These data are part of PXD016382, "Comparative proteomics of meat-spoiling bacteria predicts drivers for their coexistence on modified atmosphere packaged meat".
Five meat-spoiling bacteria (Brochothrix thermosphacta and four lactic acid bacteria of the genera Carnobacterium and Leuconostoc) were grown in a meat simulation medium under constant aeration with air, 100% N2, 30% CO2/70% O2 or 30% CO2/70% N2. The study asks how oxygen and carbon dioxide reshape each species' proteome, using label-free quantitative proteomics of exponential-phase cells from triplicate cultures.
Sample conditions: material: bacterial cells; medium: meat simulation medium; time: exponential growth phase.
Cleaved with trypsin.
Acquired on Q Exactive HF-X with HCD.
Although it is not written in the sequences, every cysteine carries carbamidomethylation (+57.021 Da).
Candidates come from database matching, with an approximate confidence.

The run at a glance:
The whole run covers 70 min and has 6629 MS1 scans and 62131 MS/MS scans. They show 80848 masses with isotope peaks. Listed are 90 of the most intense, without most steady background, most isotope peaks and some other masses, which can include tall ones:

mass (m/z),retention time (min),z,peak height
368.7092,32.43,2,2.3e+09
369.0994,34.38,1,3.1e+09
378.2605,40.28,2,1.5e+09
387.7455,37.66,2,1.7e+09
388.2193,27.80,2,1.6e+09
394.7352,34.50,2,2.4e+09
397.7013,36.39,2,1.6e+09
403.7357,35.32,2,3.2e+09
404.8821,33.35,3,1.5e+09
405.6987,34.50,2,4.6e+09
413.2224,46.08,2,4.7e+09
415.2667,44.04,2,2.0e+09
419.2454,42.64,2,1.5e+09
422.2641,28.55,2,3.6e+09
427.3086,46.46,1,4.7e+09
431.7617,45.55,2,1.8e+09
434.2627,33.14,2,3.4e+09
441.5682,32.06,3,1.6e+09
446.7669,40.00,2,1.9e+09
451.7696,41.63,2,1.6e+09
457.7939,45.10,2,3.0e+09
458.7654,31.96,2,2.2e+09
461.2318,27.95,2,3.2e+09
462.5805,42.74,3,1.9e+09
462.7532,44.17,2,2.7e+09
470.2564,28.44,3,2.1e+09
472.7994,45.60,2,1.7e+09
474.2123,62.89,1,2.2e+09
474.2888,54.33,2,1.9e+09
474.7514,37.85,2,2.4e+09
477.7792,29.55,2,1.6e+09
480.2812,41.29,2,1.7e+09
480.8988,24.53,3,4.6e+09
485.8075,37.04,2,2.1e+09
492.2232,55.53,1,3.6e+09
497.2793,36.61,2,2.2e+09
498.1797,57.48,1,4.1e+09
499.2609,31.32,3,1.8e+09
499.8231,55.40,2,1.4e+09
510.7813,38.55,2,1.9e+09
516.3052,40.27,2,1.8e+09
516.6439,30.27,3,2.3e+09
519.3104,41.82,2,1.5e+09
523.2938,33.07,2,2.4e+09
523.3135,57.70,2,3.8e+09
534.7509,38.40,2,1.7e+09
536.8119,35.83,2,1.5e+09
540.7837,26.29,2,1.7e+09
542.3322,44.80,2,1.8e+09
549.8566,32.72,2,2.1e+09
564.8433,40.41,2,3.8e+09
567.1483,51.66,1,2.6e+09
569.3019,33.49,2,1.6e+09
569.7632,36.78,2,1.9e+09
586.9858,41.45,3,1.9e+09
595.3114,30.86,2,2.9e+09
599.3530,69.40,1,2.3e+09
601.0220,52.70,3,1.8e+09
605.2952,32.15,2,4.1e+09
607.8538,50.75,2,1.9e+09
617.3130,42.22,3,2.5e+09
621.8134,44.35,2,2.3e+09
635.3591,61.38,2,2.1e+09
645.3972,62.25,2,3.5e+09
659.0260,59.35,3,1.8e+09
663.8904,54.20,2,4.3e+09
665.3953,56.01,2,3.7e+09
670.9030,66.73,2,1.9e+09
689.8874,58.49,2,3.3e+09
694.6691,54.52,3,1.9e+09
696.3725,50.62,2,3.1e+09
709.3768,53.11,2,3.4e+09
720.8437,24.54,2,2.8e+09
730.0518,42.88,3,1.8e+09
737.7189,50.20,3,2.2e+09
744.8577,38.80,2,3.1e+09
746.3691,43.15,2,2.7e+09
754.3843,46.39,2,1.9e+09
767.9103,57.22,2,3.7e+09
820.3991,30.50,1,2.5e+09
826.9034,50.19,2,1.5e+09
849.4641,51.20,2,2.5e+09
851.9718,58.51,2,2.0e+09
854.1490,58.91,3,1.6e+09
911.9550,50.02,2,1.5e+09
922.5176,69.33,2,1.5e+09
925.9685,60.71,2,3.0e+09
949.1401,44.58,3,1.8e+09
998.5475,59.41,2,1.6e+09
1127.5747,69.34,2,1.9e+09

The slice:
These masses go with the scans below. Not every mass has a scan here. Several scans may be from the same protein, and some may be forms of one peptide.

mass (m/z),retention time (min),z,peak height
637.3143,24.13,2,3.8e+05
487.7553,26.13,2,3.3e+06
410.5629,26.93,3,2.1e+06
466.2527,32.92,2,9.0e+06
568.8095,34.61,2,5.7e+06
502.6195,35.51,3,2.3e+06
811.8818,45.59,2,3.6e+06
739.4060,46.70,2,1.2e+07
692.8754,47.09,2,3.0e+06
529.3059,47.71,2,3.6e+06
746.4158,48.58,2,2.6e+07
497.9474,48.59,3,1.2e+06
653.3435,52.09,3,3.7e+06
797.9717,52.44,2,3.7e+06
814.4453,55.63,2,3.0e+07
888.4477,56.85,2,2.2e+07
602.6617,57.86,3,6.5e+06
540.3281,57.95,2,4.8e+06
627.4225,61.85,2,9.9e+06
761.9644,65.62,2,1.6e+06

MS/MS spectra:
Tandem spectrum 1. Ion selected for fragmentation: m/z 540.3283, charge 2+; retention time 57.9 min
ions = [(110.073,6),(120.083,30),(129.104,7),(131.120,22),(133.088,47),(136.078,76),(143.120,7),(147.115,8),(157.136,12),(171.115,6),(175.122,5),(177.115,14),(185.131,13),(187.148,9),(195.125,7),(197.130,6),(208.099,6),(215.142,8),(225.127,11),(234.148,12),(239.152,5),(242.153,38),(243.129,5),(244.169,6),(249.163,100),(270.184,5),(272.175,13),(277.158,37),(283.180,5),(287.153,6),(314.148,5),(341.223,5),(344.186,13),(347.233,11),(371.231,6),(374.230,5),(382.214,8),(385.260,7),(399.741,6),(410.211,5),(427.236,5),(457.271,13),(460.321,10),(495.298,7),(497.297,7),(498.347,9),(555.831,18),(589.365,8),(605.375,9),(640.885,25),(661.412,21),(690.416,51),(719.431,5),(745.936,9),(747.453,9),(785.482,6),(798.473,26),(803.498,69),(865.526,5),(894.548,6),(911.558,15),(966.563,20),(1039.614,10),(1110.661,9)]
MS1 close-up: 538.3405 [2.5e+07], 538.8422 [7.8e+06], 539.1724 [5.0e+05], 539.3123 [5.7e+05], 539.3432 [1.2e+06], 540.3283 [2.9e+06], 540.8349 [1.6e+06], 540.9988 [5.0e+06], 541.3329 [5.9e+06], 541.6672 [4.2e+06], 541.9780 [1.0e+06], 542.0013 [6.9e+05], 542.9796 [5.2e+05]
Proposed peptide: LYLTELLSK
Conf.: confident
Identified fragments: 249.16 is a(2)+, 136.08 is immonium Y, 803.50 is y(7)+, 690.42 is y(6)+, 277.16 is b(2)+, 966.56 is y(8)+, 344.19 is internal-LTE, 457.27 is internal-LTEL, 234.15 is y(2)+, 347.23 is y(3)+, 460.32 is y(4)+, 187.15 is internal-LT-CO, 147.12 is y(1)+, 589.37 is y(5)+, 215.14 is internal-LT, 129.10 is y(1)-H2O+, 785.48 is y(7)-H2O+, 197.13 is internal-LT-H2O
Probably mixed in: LQVGLAQLHYLLPR [z=3] - 175.12 is y(1)+, 242.15 is b(2)+, 272.18 is y(2)+, 341.22 is b(3)+, 385.26 is y(3)+, 498.35 is y(4)+, 661.41 is y(5)+, 798.47 is y(6)+, 911.56 is y(7)+, 1039.61 is y(8)+, 1110.66 is y(9)+

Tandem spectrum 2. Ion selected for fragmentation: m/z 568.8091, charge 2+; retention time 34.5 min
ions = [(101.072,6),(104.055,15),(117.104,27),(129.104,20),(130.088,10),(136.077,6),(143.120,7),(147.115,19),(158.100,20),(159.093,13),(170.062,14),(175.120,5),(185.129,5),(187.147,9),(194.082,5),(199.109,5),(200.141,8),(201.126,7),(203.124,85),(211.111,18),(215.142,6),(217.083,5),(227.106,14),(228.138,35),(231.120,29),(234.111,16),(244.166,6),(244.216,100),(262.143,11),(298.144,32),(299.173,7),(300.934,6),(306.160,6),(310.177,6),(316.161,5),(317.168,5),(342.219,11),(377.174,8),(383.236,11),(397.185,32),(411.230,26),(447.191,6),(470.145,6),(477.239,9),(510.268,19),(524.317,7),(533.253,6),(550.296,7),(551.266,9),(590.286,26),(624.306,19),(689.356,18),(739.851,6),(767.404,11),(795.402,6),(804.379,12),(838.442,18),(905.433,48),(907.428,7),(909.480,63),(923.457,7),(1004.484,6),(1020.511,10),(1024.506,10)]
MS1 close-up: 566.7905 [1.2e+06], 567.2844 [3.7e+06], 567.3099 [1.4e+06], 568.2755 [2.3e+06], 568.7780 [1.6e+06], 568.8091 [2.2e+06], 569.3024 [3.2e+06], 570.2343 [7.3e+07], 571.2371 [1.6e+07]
Proposed peptide: VQAANELTYK
Conf.: confident
Identified fragments: 909.48 is y(8)+, 228.14 is b(2)+, 411.23 is y(3)+, 129.10 is y(1)-H2O+, 147.12 is y(1)+, 510.27 is y(9)-H2O++, 211.11 is b(2)-NH3+, 838.44 is y(7)+, 767.40 is y(6)+, 1020.51 is y(9)-NH3+, 130.09 is y(1)-NH3+, 200.14 is a(2)+, 299.17 is b(3)+, 524.32 is y(4)+, 101.07 is immonium Q, 310.18 is y(2)+, 136.08 is immonium Y

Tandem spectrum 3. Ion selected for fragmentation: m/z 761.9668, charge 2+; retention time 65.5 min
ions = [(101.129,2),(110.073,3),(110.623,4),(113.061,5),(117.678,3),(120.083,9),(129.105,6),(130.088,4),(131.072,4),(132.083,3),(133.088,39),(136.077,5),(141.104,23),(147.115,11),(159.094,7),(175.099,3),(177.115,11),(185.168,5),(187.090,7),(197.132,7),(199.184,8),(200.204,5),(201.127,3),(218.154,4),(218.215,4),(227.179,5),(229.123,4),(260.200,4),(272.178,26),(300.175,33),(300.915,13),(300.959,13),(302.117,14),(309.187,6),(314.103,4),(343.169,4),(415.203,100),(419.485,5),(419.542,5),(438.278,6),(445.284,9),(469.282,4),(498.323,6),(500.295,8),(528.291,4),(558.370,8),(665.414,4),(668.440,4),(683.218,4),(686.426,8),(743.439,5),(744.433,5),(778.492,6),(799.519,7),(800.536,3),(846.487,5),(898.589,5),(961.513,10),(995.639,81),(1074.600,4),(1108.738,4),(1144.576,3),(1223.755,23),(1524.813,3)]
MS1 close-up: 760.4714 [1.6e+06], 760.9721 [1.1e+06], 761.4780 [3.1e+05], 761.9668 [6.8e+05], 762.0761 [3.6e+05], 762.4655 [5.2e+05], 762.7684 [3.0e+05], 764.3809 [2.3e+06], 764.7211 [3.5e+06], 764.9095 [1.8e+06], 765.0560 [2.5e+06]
Proposed peptide: LWDLPVLQINIAK
Conf.: confident
Identified fragments: 415.20 is b(3)+, 995.64 is y(9)+, 300.18 is b(2)+, 272.18 is a(2)+, 1223.76 is y(11)+, 302.12 is internal-WD, 147.12 is y(1)+, 445.28 is y(4)+, 500.30 is a(4)+, 558.37 is y(5)+, 686.43 is y(6)+, 159.09 is immonium W, 799.52 is y(7)+, 197.13 is internal-PV, 129.11 is y(1)-H2O+, 498.32 is y(9)++, 438.28 is internal-PVLQ, 898.59 is y(8)+, 218.15 is y(2)+, 469.28 is internal-LQIN, 130.09 is y(1)-NH3+, 229.12 is internal-DL, 528.29 is b(4)+, 201.13 is y(2)-NH3+

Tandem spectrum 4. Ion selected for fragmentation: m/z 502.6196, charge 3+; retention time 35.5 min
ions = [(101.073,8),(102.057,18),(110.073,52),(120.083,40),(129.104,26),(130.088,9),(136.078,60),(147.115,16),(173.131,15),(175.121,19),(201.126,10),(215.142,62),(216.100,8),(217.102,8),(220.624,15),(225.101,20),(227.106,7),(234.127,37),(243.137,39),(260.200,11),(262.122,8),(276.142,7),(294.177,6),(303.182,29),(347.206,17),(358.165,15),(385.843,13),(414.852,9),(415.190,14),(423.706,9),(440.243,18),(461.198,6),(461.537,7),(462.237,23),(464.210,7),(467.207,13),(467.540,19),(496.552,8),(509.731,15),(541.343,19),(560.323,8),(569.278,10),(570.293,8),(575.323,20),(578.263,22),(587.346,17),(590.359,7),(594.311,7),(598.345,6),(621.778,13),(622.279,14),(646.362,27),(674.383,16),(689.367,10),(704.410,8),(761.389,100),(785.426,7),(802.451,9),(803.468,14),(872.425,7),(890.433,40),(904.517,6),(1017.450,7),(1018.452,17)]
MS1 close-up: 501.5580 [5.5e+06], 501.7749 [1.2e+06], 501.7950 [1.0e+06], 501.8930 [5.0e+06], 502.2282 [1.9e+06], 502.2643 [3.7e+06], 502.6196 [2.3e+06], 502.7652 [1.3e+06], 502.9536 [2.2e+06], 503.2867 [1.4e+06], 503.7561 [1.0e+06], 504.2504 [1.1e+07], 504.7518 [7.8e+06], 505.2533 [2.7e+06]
Proposed peptide: KIVEAYQSPETIK
Conf.: confident
Identified fragments: 136.08 is immonium Y, 129.10 is y(1)-H2O+, 541.34 is b(5)+, 102.06 is immonium E, 587.35 is y(5)+, 147.12 is y(1)+, 674.38 is y(6)+, 260.20 is y(2)+, 689.37 is y(12)++, 130.09 is y(1)-NH3+, 802.45 is y(7)+, 101.07 is immonium Q, 704.41 is b(6)+, 785.43 is y(7)-NH3+, 294.18 is y(5)++

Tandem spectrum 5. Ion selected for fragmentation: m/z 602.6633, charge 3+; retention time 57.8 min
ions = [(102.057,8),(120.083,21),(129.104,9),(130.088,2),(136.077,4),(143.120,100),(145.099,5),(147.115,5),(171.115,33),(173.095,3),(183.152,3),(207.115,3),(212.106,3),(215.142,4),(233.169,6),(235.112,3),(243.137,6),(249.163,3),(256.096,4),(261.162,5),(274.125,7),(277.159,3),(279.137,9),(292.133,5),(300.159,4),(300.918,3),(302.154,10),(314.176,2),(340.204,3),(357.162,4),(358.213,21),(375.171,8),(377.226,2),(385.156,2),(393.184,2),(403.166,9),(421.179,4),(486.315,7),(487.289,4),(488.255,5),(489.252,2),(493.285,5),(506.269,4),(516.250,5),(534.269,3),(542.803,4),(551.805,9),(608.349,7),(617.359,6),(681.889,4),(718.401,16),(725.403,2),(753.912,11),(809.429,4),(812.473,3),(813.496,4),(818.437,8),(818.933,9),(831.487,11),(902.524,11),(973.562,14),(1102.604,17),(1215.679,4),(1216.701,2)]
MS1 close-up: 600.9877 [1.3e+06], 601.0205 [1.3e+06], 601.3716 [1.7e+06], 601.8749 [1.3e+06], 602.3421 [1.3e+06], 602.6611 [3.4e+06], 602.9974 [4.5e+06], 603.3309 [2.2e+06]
Proposed peptide: GLEGSFIEAALTMKPNK
Conf.: confident
Identified fragments: 143.12 is a(2)+, 171.12 is b(2)+, 120.08 is immonium F, 358.21 is y(3)+, 1102.60 is y(10)+, 718.40 is y(6)+, 973.56 is y(9)+, 753.91 is y(14)++, 831.49 is y(7)+, 902.52 is y(8)+, 818.93 is y(15)++ isotope, 129.10 is y(1)-H2O+, 551.81 is y(10)++, 102.06 is immonium E, 818.44 is y(15)++, 608.35 is y(11)++, 486.32 is y(4)+, 243.14 is internal-LE, 292.13 is internal-GSF, 147.12 is y(1)+, 261.16 is y(2)+, 215.14 is internal-LT, 809.43 is y(15)-H2O++, 681.89 is y(12)++, 300.16 is b(3)+, 421.18 is internal-EGSF, 487.29 is y(9)++, 542.80 is y(10)-H2O++, 207.12 is internal-SF-CO, 340.20 is y(3)-H2O+, 235.11 is internal-SF, 212.11 is internal-PN, 314.18 is internal-IEA, 130.09 is y(1)-NH3+, 725.40 is y(13)++

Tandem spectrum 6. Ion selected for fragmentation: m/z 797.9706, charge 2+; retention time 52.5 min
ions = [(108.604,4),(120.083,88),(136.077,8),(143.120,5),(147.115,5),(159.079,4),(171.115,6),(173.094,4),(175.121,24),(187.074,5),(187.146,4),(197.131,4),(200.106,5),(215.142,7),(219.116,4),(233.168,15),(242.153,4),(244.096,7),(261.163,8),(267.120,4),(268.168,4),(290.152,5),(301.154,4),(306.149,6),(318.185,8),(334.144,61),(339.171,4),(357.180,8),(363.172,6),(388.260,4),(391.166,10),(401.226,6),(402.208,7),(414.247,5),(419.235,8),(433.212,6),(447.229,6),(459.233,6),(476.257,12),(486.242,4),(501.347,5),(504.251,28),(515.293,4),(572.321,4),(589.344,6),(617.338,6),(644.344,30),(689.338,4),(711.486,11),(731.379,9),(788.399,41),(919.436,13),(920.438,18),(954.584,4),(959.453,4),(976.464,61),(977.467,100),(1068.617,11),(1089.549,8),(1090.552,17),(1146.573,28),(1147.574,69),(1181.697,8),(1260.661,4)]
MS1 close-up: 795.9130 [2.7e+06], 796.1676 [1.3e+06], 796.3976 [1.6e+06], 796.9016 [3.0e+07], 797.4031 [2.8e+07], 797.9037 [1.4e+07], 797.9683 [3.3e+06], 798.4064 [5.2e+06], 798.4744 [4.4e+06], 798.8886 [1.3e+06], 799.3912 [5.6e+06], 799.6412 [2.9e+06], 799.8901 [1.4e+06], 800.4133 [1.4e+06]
Proposed peptide: LTAQLNDQPILQIK
Conf.: fairly confident
Identified fragments: 1068.62 is y(9)+, 711.49 is y(6)+, 1181.70 is y(10)+, 215.14 is b(2)+, 501.35 is y(4)+, 147.12 is y(1)+, 388.26 is y(3)+, 197.13 is b(2)-H2O+, 268.17 is b(3)-H2O+, 187.15 is a(2)+
Probably mixed in: ADFIGIGMGSPGTVDR [z=2] - 175.12 is y(1)+, 187.07 is b(2)+, 290.15 is y(2)+, 334.14 is b(3)+, 447.23 is b(4)+, 504.25 is b(5)+, 617.34 is b(6)+, 644.34 is y(6)+, 731.38 is y(7)+, 788.40 is y(8)+, 919.44 is y(9)+, 976.46 is y(10)+, 1089.55 is y(11)+, 1146.57 is y(12)+

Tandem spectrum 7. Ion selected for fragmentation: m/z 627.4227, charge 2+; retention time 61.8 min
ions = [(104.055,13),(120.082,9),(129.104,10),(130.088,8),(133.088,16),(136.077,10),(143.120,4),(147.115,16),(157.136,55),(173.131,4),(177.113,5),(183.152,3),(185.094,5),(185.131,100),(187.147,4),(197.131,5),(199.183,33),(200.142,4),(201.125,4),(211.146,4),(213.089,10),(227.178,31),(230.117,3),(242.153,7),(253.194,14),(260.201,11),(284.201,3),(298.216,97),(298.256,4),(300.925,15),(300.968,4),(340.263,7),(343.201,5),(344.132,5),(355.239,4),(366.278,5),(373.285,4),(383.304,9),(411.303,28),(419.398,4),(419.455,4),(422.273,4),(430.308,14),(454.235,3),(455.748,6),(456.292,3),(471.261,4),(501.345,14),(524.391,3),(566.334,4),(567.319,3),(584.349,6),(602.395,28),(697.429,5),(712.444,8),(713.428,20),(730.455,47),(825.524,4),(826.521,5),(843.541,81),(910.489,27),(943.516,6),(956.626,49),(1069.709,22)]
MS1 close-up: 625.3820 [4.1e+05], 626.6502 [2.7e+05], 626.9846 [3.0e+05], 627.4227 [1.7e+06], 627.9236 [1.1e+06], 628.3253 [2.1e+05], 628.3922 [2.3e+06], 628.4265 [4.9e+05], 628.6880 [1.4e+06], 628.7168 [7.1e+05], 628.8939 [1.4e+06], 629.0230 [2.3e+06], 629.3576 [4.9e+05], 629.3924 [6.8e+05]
Proposed peptide: ALLLLQTAGLIK
Conf.: confident
Identified fragments: 185.13 is b(2)+, 298.22 is b(3)+, 843.54 is y(8)+, 157.14 is a(2)+, 956.63 is y(9)+, 730.46 is y(7)+, 199.18 is internal-LL-CO, 227.18 is internal-LL, 602.40 is y(6)+, 411.30 is b(4)+, 1069.71 is y(10)+, 713.43 is y(7)-NH3+, 147.12 is y(1)+, 430.31 is y(4)+, 501.35 is y(5)+, 260.20 is y(2)+, 129.10 is y(1)-H2O+, 383.30 is a(4)+, 712.44 is y(7)-H2O+, 130.09 is y(1)-NH3+, 242.15 is internal-LQ, 340.26 is internal-LLL, 343.20 is internal-LQT, 826.52 is y(8)-NH3+, 355.24 is internal-LLQ, 373.29 is y(3)+, 825.52 is y(8)-H2O+, 422.27 is y(8)++, 230.12 is internal-QT, 284.20 is internal-GLI, 524.39 is b(5)+

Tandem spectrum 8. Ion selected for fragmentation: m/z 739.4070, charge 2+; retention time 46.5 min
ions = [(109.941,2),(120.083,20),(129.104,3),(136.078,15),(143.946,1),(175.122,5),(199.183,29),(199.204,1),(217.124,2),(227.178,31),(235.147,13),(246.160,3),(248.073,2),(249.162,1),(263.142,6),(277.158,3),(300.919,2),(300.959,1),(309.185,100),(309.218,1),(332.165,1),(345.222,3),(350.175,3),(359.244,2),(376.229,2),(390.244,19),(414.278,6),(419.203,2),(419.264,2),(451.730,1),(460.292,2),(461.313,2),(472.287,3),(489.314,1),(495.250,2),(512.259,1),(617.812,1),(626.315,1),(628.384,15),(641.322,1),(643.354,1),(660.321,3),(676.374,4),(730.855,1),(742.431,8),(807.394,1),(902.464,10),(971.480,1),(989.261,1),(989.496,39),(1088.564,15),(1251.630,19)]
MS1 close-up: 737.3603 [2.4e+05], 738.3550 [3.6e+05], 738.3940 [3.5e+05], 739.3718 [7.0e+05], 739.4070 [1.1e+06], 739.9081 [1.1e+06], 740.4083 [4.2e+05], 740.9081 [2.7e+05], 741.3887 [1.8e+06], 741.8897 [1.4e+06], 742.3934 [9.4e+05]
Proposed peptide: IIYVSCNPATLAR
Conf.: confident
Identified fragments: 989.50 is y(9)+, 227.18 is b(2)+, 199.18 is a(2)+, 390.24 is b(3)+, 1251.63 is y(11)+, 136.08 is immonium Y, 1088.56 is y(10)+, 628.38 is y(6)+, 235.15 is internal-YV-CO, 902.46 is y(8)+, 742.43 is y(7)+, 263.14 is internal-YV, 175.12 is y(1)+, 277.16 is internal-IY, 246.16 is y(2)+, 350.18 is internal-YVS, 460.29 is y(4)+, 248.07 is internal-SC, 359.24 is y(3)+, 376.23 is internal-IYV, 495.25 is y(9)++, 249.16 is internal-IY-CO, 617.81 is y(11)-NH3++, 626.32 is y(11)++, 489.31 is b(4)+, 332.17 is internal-YVS-H2O, 971.48 is y(9)-H2O+, 451.73 is y(8)++

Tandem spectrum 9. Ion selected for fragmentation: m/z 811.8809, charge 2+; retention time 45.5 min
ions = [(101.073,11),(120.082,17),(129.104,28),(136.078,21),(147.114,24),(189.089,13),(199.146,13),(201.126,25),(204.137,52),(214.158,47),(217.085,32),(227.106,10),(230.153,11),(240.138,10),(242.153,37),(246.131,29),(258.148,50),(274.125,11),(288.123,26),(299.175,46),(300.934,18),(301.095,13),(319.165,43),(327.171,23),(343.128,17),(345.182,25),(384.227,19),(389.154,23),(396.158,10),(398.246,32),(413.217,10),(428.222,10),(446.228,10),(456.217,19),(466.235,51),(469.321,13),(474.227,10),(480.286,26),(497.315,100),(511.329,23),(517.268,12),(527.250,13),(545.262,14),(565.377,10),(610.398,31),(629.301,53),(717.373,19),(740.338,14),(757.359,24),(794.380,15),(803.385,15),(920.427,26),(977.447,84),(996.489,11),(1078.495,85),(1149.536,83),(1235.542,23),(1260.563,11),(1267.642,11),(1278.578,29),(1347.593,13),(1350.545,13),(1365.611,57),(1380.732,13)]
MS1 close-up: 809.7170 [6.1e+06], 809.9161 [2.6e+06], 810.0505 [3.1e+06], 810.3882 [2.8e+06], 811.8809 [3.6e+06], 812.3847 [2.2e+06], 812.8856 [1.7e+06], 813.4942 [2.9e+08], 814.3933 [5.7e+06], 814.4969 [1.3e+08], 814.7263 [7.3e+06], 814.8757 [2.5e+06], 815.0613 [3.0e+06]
Proposed peptide: SGISEATGYQYFDGK
Conf.: confident
Identified fragments: 1078.50 is y(9)+, 977.45 is y(8)+, 1149.54 is y(10)+, 1365.61 is y(12)+, 629.30 is y(5)+, 204.14 is y(2)+, 466.24 is y(4)+, 258.15 is b(3)+, 319.17 is y(3)+, 217.09 is internal-SE, 1278.58 is y(11)+, 129.10 is y(1)-H2O+, 920.43 is y(7)+, 288.12 is internal-SEA, 345.18 is b(4)+, 201.13 is internal-IS, 757.36 is y(6)+, 147.11 is y(1)+, 327.17 is b(4)-H2O+, 136.08 is immonium Y, 456.22 is b(5)-H2O+, 120.08 is immonium F, 740.34 is y(6)-NH3+, 545.26 is b(6)+, 189.09 is internal-SE-CO, 1347.59 is y(12)-H2O+, 527.25 is b(6)-H2O+, 517.27 is a(6)+, 230.15 is a(3)+, 101.07 is immonium Q, 1260.56 is y(11)-H2O+, 474.23 is b(5)+, 240.14 is b(3)-H2O+, 446.23 is a(5)+

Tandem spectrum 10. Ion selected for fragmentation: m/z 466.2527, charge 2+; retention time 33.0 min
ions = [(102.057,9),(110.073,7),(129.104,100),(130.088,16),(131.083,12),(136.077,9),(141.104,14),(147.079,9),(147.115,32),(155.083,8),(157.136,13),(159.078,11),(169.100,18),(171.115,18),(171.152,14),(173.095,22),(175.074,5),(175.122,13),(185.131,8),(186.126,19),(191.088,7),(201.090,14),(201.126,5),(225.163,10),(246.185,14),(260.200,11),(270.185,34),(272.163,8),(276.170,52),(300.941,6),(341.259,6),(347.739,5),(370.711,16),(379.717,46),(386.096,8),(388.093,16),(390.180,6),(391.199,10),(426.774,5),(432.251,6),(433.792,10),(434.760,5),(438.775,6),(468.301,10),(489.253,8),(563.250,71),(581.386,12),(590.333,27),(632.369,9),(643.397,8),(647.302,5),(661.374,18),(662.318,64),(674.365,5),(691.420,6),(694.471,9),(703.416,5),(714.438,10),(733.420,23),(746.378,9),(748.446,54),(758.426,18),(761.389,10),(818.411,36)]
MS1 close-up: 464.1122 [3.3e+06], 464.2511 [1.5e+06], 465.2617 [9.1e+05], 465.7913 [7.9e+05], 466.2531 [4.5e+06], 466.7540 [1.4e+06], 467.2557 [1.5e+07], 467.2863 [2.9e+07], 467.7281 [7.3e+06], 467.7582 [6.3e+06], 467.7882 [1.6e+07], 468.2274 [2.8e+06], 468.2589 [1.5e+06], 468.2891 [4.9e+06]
Proposed peptide: LGVVGDDTR
Conf.: confident
Identified fragments: 563.25 is y(5)+, 662.32 is y(6)+, 276.17 is y(2)+, 818.41 is y(8)+, 270.19 is b(3)+, 171.12 is b(2)+, 175.12 is y(1)+, 761.39 is y(7)+, 391.20 is y(3)+

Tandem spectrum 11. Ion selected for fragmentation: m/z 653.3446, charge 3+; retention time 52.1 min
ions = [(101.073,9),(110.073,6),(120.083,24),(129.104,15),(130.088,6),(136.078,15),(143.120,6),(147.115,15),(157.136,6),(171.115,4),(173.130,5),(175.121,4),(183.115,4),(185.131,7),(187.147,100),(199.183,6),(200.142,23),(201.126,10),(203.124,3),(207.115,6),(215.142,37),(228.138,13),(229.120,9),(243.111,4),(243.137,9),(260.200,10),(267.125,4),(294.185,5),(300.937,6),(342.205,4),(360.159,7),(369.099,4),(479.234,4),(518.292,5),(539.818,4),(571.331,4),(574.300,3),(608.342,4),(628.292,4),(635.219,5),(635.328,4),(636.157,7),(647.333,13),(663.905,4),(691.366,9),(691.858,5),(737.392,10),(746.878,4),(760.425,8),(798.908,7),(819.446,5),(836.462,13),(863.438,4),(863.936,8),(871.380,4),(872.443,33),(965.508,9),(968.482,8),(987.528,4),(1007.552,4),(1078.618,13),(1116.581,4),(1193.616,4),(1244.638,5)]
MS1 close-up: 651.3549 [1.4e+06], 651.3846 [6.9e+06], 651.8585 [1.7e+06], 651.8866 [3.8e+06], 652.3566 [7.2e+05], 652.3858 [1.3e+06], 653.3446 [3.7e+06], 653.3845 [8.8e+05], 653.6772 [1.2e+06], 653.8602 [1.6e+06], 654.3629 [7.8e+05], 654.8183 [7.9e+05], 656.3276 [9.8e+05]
Proposed peptide: TLFSQHQENLIEEELK
Conf.: confident
Identified fragments: 187.15 is a(2)+, 215.14 is b(2)+, 872.44 is y(14)++, 120.08 is immonium F, 200.14 is internal-NL-CO, 147.12 is y(1)+, 129.10 is y(1)-H2O+, 647.33 is y(5)+, 228.14 is internal-NL, 260.20 is y(2)+, 101.07 is immonium Q, 243.14 is internal-IE, 691.37 is y(11)++, 863.94 is y(14)-NH3++, 760.43 is y(6)+, 798.91 is y(13)++, 130.09 is y(1)-NH3+, 110.07 is immonium H, 518.29 is y(4)+, 746.88 is y(12)-NH3++, 863.44 is y(14)-H2O++
Probably mixed in: LDLEVEANYIK [z=2] - 229.12 is b(2)+, 342.21 is b(3)+, 737.39 is y(6)+, 836.46 is y(7)+, 965.51 is y(8)+, 1193.62 is y(10)+

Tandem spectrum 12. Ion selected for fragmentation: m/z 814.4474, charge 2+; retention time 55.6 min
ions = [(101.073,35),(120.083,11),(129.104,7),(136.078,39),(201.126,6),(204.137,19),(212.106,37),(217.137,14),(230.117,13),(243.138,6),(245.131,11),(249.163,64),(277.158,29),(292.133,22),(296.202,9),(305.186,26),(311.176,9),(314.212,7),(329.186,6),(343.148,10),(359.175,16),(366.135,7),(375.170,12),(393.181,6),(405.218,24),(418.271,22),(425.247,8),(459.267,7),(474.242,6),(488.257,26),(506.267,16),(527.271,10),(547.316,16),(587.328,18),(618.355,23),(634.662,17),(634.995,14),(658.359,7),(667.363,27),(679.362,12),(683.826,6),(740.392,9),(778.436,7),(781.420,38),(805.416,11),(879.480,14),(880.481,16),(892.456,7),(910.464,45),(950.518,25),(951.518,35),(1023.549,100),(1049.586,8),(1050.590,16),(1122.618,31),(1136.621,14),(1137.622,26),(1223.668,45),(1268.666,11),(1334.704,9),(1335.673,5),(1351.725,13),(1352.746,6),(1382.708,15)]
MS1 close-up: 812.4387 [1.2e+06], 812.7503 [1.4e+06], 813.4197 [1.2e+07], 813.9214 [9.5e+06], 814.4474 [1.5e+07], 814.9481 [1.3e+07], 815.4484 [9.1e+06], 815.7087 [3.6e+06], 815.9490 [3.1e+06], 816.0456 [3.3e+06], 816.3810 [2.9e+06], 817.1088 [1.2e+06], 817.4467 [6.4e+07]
Proposed peptide: LYQTVLEYAELTGK
Conf.: confident
Identified fragments: 1023.55 is y(9)+, 249.16 is a(2)+, 910.46 is y(8)+, 1223.67 is y(11)+, 136.08 is immonium Y, 781.42 is y(7)+, 212.11 is internal-QT-H2O, 101.07 is immonium Q, 1122.62 is y(10)+, 277.16 is b(2)+, 667.36 is y(12)-H2O++, 305.19 is y(3)+, 488.26 is b(4)-H2O+, 405.22 is b(3)+, 618.36 is y(6)+, 292.13 is internal-YQ, 418.27 is y(4)+, 204.14 is y(2)+, 587.33 is b(5)-H2O+, 547.32 is y(5)+, 506.27 is b(4)+, 230.12 is internal-QT, 1351.73 is y(12)+, 375.17 is internal-YQT-H2O, 296.20 is internal-TVL-H2O, 311.18 is internal-QTV-H2O, 1334.70 is y(12)-NH3+, 129.10 is y(1)-H2O+, 892.46 is y(8)-H2O+, 314.21 is internal-TVL, 393.18 is internal-YQT, 243.14 is internal-LE, 201.13 is internal-TV, 329.19 is internal-QTV
Probably mixed in: FPNMSVATVYNNLR [z=2] - 245.13 is b(2)+, 359.18 is b(3)+, 679.36 is y(5)+, 778.44 is y(6)+, 879.48 is y(7)+, 950.52 is y(8)+, 1049.59 is y(9)+, 1136.62 is y(10)+

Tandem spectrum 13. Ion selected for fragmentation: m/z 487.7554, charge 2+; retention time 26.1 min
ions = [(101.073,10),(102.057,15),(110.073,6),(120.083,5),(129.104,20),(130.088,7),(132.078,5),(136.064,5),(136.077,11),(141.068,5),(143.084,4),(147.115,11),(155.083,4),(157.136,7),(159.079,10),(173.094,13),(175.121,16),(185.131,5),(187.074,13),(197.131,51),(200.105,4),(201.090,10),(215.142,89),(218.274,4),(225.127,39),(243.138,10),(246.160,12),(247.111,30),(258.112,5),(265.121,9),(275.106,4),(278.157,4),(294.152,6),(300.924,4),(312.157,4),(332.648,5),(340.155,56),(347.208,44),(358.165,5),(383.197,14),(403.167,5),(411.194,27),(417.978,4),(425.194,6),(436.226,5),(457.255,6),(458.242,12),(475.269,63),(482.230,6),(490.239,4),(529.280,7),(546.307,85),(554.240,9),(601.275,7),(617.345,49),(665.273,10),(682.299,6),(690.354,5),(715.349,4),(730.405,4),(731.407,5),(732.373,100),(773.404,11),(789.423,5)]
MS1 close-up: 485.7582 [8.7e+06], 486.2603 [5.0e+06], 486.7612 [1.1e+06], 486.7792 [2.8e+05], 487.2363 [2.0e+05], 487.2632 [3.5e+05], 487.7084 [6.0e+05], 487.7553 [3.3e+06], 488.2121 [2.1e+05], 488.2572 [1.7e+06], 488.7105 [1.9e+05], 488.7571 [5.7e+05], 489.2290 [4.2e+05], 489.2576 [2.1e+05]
Proposed peptide: ELDAAQTAR
Conf.: confident
Identified fragments: 732.37 is y(7)+, 215.14 is a(2)+, 546.31 is y(5)+, 475.27 is y(4)+, 340.16 is b(3)-H2O+, 617.35 is y(6)+, 347.21 is y(3)+, 225.13 is b(2)-H2O+, 411.19 is b(4)-H2O+, 175.12 is y(1)+, 102.06 is a(1)+, 187.07 is internal-DA, 173.09 is internal-TA, 246.16 is y(2)+, 458.24 is y(4)-NH3+, 243.14 is b(2)+, 101.07 is immonium Q, 159.08 is internal-DA-CO, 529.28 is y(5)-NH3+, 482.23 is b(5)-H2O+, 457.26 is y(4)-H2O+, 258.11 is internal-DAA, 358.17 is b(3)+, 143.08 is internal-AA, 200.11 is internal-AQ, 155.08 is internal-TA-H2O, 715.35 is y(7)-NH3+

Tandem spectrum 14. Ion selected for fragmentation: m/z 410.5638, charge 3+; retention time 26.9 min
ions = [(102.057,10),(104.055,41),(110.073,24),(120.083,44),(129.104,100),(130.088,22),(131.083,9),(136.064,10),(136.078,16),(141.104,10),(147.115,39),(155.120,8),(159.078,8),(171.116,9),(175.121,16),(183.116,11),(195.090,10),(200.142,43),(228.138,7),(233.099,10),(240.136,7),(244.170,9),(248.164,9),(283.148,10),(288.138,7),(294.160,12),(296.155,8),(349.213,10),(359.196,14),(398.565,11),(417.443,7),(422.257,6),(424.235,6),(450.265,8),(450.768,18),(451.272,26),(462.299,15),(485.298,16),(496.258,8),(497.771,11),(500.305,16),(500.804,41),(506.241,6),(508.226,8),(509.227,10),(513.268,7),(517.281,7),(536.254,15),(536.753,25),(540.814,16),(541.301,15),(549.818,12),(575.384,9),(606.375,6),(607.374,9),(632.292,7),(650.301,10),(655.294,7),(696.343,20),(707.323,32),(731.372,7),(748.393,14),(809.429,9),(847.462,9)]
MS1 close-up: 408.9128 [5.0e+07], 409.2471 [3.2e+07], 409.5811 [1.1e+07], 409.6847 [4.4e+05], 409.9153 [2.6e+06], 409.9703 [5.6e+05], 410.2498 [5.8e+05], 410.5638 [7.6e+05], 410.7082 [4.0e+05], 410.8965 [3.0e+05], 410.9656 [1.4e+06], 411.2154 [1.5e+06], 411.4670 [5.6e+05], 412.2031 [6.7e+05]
Proposed peptide: MEKEHILTTK
Conf.: confident
Identified fragments: 129.10 is y(1)-H2O+, 104.06 is immonium M, 147.12 is y(1)+, 110.07 is immonium H, 130.09 is y(1)-NH3+, 540.81 is y(9)-H2O++, 485.30 is y(8)++, 462.30 is y(4)+, 541.30 is y(9)-NH3++, 549.82 is y(9)++, 102.06 is immonium E, 233.10 is a(2)+, 349.21 is y(3)+, 248.16 is y(2)+, 575.38 is y(5)+, 655.29 is b(5)+

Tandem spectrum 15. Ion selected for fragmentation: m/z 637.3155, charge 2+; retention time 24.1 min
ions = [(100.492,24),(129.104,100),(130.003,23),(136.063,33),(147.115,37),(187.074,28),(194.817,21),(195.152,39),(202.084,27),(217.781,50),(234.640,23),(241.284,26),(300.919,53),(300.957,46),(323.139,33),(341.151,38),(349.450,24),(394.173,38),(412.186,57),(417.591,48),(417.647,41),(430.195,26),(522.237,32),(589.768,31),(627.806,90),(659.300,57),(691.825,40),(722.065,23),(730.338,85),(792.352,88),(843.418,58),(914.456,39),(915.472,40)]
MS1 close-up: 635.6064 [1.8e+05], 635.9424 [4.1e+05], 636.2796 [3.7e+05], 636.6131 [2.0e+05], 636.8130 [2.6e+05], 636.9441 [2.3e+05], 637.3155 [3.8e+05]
Proposed peptide: EGATAIAHGCTGK at M+1
Conf.: confident
Identified fragments: 129.10 is y(1)-H2O+, 627.81 is precursor-H2O++, 730.34 is y(7)+, 843.42 is y(8)+, 659.30 is y(6)+, 412.19 is b(5)-H2O+, 914.46 is y(9)+, 341.15 is b(4)-H2O+, 147.12 is y(1)+, 522.24 is y(5)+, 187.07 is b(2)+, 430.20 is b(5)+

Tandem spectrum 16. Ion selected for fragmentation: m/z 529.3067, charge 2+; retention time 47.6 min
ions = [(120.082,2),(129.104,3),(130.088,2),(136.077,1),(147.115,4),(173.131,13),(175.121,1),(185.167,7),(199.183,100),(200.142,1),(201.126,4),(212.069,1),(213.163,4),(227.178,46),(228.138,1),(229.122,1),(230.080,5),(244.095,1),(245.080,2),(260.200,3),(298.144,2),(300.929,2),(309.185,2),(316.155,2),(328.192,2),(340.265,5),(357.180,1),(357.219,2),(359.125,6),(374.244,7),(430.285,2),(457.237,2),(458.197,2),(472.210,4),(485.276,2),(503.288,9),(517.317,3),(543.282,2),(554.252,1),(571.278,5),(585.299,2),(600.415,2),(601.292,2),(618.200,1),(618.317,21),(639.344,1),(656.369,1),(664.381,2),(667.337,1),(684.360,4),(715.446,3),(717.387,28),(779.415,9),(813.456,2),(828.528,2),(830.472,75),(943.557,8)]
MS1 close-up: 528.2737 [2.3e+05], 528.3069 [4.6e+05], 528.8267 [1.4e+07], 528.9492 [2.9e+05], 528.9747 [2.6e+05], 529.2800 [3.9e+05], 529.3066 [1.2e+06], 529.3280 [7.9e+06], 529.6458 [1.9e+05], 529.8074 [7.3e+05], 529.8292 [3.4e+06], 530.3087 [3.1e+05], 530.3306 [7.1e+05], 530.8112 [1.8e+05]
Proposed peptide: DNIDLIQVK
Conf.: tentative
Alternative assignments: DNIDLQIVK, doubtful
Identified fragments (top candidate): 374.24 is y(3)+, 571.28 is b(5)+, 230.08 is b(2)+, 147.12 is y(1)+, 684.36 is b(6)+, 715.45 is y(6)+, 129.10 is y(1)-H2O+, 357.22 is y(3)-NH3+, 600.42 is y(5)+, 543.28 is a(5)+, 130.09 is y(1)-NH3+, 828.53 is y(7)+, 458.20 is b(4)+, 656.37 is a(6)+, 554.25 is b(5)-NH3+, 667.34 is b(6)-NH3+, 212.07 is b(2)-H2O+
Probably mixed in: IILVDENLK [z=2] - 227.18 is b(2)+, 260.20 is y(2)+, 340.27 is b(3)+, 503.29 is y(4)+, 618.32 is y(5)+, 717.39 is y(6)+, 830.47 is y(7)+, 943.56 is y(8)+

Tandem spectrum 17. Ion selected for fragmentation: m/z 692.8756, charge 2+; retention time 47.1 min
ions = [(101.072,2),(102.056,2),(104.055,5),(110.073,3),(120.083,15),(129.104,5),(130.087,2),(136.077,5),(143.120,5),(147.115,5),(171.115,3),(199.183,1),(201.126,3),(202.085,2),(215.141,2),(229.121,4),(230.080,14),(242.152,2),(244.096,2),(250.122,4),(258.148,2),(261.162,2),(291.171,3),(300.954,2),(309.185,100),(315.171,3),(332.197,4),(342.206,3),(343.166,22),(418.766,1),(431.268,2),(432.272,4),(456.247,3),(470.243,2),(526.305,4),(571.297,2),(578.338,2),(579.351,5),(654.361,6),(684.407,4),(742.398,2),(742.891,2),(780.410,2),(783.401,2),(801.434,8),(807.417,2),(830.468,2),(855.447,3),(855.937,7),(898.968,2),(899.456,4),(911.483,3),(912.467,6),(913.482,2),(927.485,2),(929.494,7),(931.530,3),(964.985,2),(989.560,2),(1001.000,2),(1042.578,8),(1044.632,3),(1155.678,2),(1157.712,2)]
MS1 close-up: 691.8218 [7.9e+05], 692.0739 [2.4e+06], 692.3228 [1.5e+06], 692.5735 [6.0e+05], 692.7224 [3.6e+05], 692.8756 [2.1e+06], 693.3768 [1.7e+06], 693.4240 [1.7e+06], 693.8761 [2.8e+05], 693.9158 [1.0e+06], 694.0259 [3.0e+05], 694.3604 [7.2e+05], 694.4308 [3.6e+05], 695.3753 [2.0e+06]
Proposed peptide: NDLIQFGAHLEK
Conf.: confident
Identified fragments: 343.17 is b(3)+, 120.08 is immonium F, 230.08 is b(2)+, 1042.58 is y(9)+, 801.43 is y(7)+, 929.49 is y(8)+, 654.36 is y(6)+, 912.47 is y(8)-NH3+, 147.12 is y(1)+, 129.10 is y(1)-H2O+, 526.31 is y(4)+, 315.17 is a(3)+, 456.25 is b(4)+, 110.07 is immonium H, 342.21 is internal-DLI, 911.48 is y(8)-H2O+, 130.09 is y(1)-NH3+, 101.07 is immonium Q, 258.15 is y(2)-H2O+, 102.06 is immonium E, 202.09 is a(2)+, 578.34 is y(10)++

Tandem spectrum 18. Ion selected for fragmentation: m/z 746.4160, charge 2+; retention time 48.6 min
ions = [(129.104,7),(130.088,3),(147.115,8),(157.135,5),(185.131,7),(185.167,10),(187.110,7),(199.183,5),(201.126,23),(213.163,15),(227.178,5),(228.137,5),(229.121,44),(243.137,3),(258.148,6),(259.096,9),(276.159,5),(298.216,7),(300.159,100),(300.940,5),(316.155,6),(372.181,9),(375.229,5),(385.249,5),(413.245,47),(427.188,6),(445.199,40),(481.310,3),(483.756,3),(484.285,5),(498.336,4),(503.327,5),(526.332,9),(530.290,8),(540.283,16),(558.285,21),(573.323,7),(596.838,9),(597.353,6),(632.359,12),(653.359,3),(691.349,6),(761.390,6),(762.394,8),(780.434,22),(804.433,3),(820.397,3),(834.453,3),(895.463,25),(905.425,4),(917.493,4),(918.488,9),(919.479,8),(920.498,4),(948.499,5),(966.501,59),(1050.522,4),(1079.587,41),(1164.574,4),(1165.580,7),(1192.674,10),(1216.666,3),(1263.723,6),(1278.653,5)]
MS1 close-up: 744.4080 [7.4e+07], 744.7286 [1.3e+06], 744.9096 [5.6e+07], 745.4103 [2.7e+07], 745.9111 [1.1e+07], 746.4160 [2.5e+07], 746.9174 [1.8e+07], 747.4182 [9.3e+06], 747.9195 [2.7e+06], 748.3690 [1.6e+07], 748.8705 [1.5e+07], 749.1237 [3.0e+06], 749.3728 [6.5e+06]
Proposed peptide: DLALLADGGYKVEK
Conf.: confident
Identified fragments: 300.16 is b(3)+, 966.50 is y(9)+, 413.25 is b(4)+, 229.12 is b(2)+, 1079.59 is y(10)+, 895.46 is y(8)+, 201.13 is a(2)+, 780.43 is y(7)+, 632.36 is y(12)++, 1192.67 is y(11)+, 526.33 is b(5)+, 596.84 is y(11)++, 147.12 is y(1)+, 185.13 is internal-LA, 129.10 is y(1)-H2O+, 298.22 is internal-LAL, 258.15 is y(2)-H2O+, 375.23 is y(3)+, 227.18 is internal-LL, 503.33 is y(4)+, 276.16 is y(2)+, 385.25 is a(4)+, 157.14 is internal-LA-CO, 948.50 is y(9)-H2O+, 199.18 is internal-LL-CO, 498.34 is a(5)+, 1216.67 is b(12)+, 483.76 is y(9)++, 130.09 is y(1)-NH3+

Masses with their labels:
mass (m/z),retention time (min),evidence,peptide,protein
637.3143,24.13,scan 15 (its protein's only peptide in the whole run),EGATAIAHGCTGK at M+1,argG (rests on one peptide)
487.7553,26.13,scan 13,ELDAAQTAR,Lipoprotein (A0AAW9JQH6)
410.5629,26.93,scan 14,MEKEHILTTK,Uncharacterized protein (A0AAW9JQF5)
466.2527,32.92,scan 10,LGVVGDDTR,Lipoprotein (A0AAW9JQH6)
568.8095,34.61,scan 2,VQAANELTYK,Uncharacterized protein (A0AAW9JQF5)
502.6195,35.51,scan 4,KIVEAYQSPETIK,Lipoprotein (A0AAW9JQH6)
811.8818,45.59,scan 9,SGISEATGYQYFDGK,XRE family transcriptional regulator (A0AAW9K3F9)
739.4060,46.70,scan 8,IIYVSCNPATLAR,rlmD
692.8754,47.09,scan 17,NDLIQFGAHLEK,Uncharacterized protein (A0AAW9JQF5)
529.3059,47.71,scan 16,DNIDLIQVK (only a guess),-
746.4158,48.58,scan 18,DLALLADGGYKVEK,rlmD
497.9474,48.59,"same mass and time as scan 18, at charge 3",DLALLADGGYKVEK,rlmD
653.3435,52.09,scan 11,TLFSQHQENLIEEELK,XRE family transcriptional regulator (A0AAW9K3F9)
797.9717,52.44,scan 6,LTAQLNDQPILQIK,Uncharacterized protein (A0AAW9JQF5)
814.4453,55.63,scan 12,LYQTVLEYAELTGK,rlmD
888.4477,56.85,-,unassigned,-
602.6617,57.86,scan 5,GLEGSFIEAALTMKPNK,rlmD
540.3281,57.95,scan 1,LYLTELLSK,XRE family transcriptional regulator (A0AAW9K3F9)
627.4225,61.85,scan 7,ALLLLQTAGLIK,Lipoprotein (A0AAW9JQH6)
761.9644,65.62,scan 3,LWDLPVLQINIAK,Uncharacterized protein (A0AAW9JQF5)

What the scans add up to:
- Scans 1, 9 and 11: 3 peptides of XRE family transcriptional regulator (RAK27_17055, A0AAW9K3F9). These scans cover residues 23-47 and 59-73 of its 145 residues.
- Scans 2, 3, 6, 14 and 17: 5 peptides of Uncharacterized protein (RAK27_02675, A0AAW9JQF5). These scans cover residues 4-13, 122-134, 184-195, 214-223 and 297-310 of its 347 residues.
- Scans 4, 7, 10 and 13: 4 peptides of Lipoprotein (RAK27_09635, A0AAW9JQH6). These scans cover residues 40-48, 148-159, 184-192 and 249-261 of its 280 residues.
- Scans 5, 8, 12 and 18: 4 peptides of 23S rRNA (Uracil(1939)-C(5))-methyltransferase RlmD (rlmD, A0AAW9JQC8). These scans cover residues 299-312 and 393-436 of its 458 residues.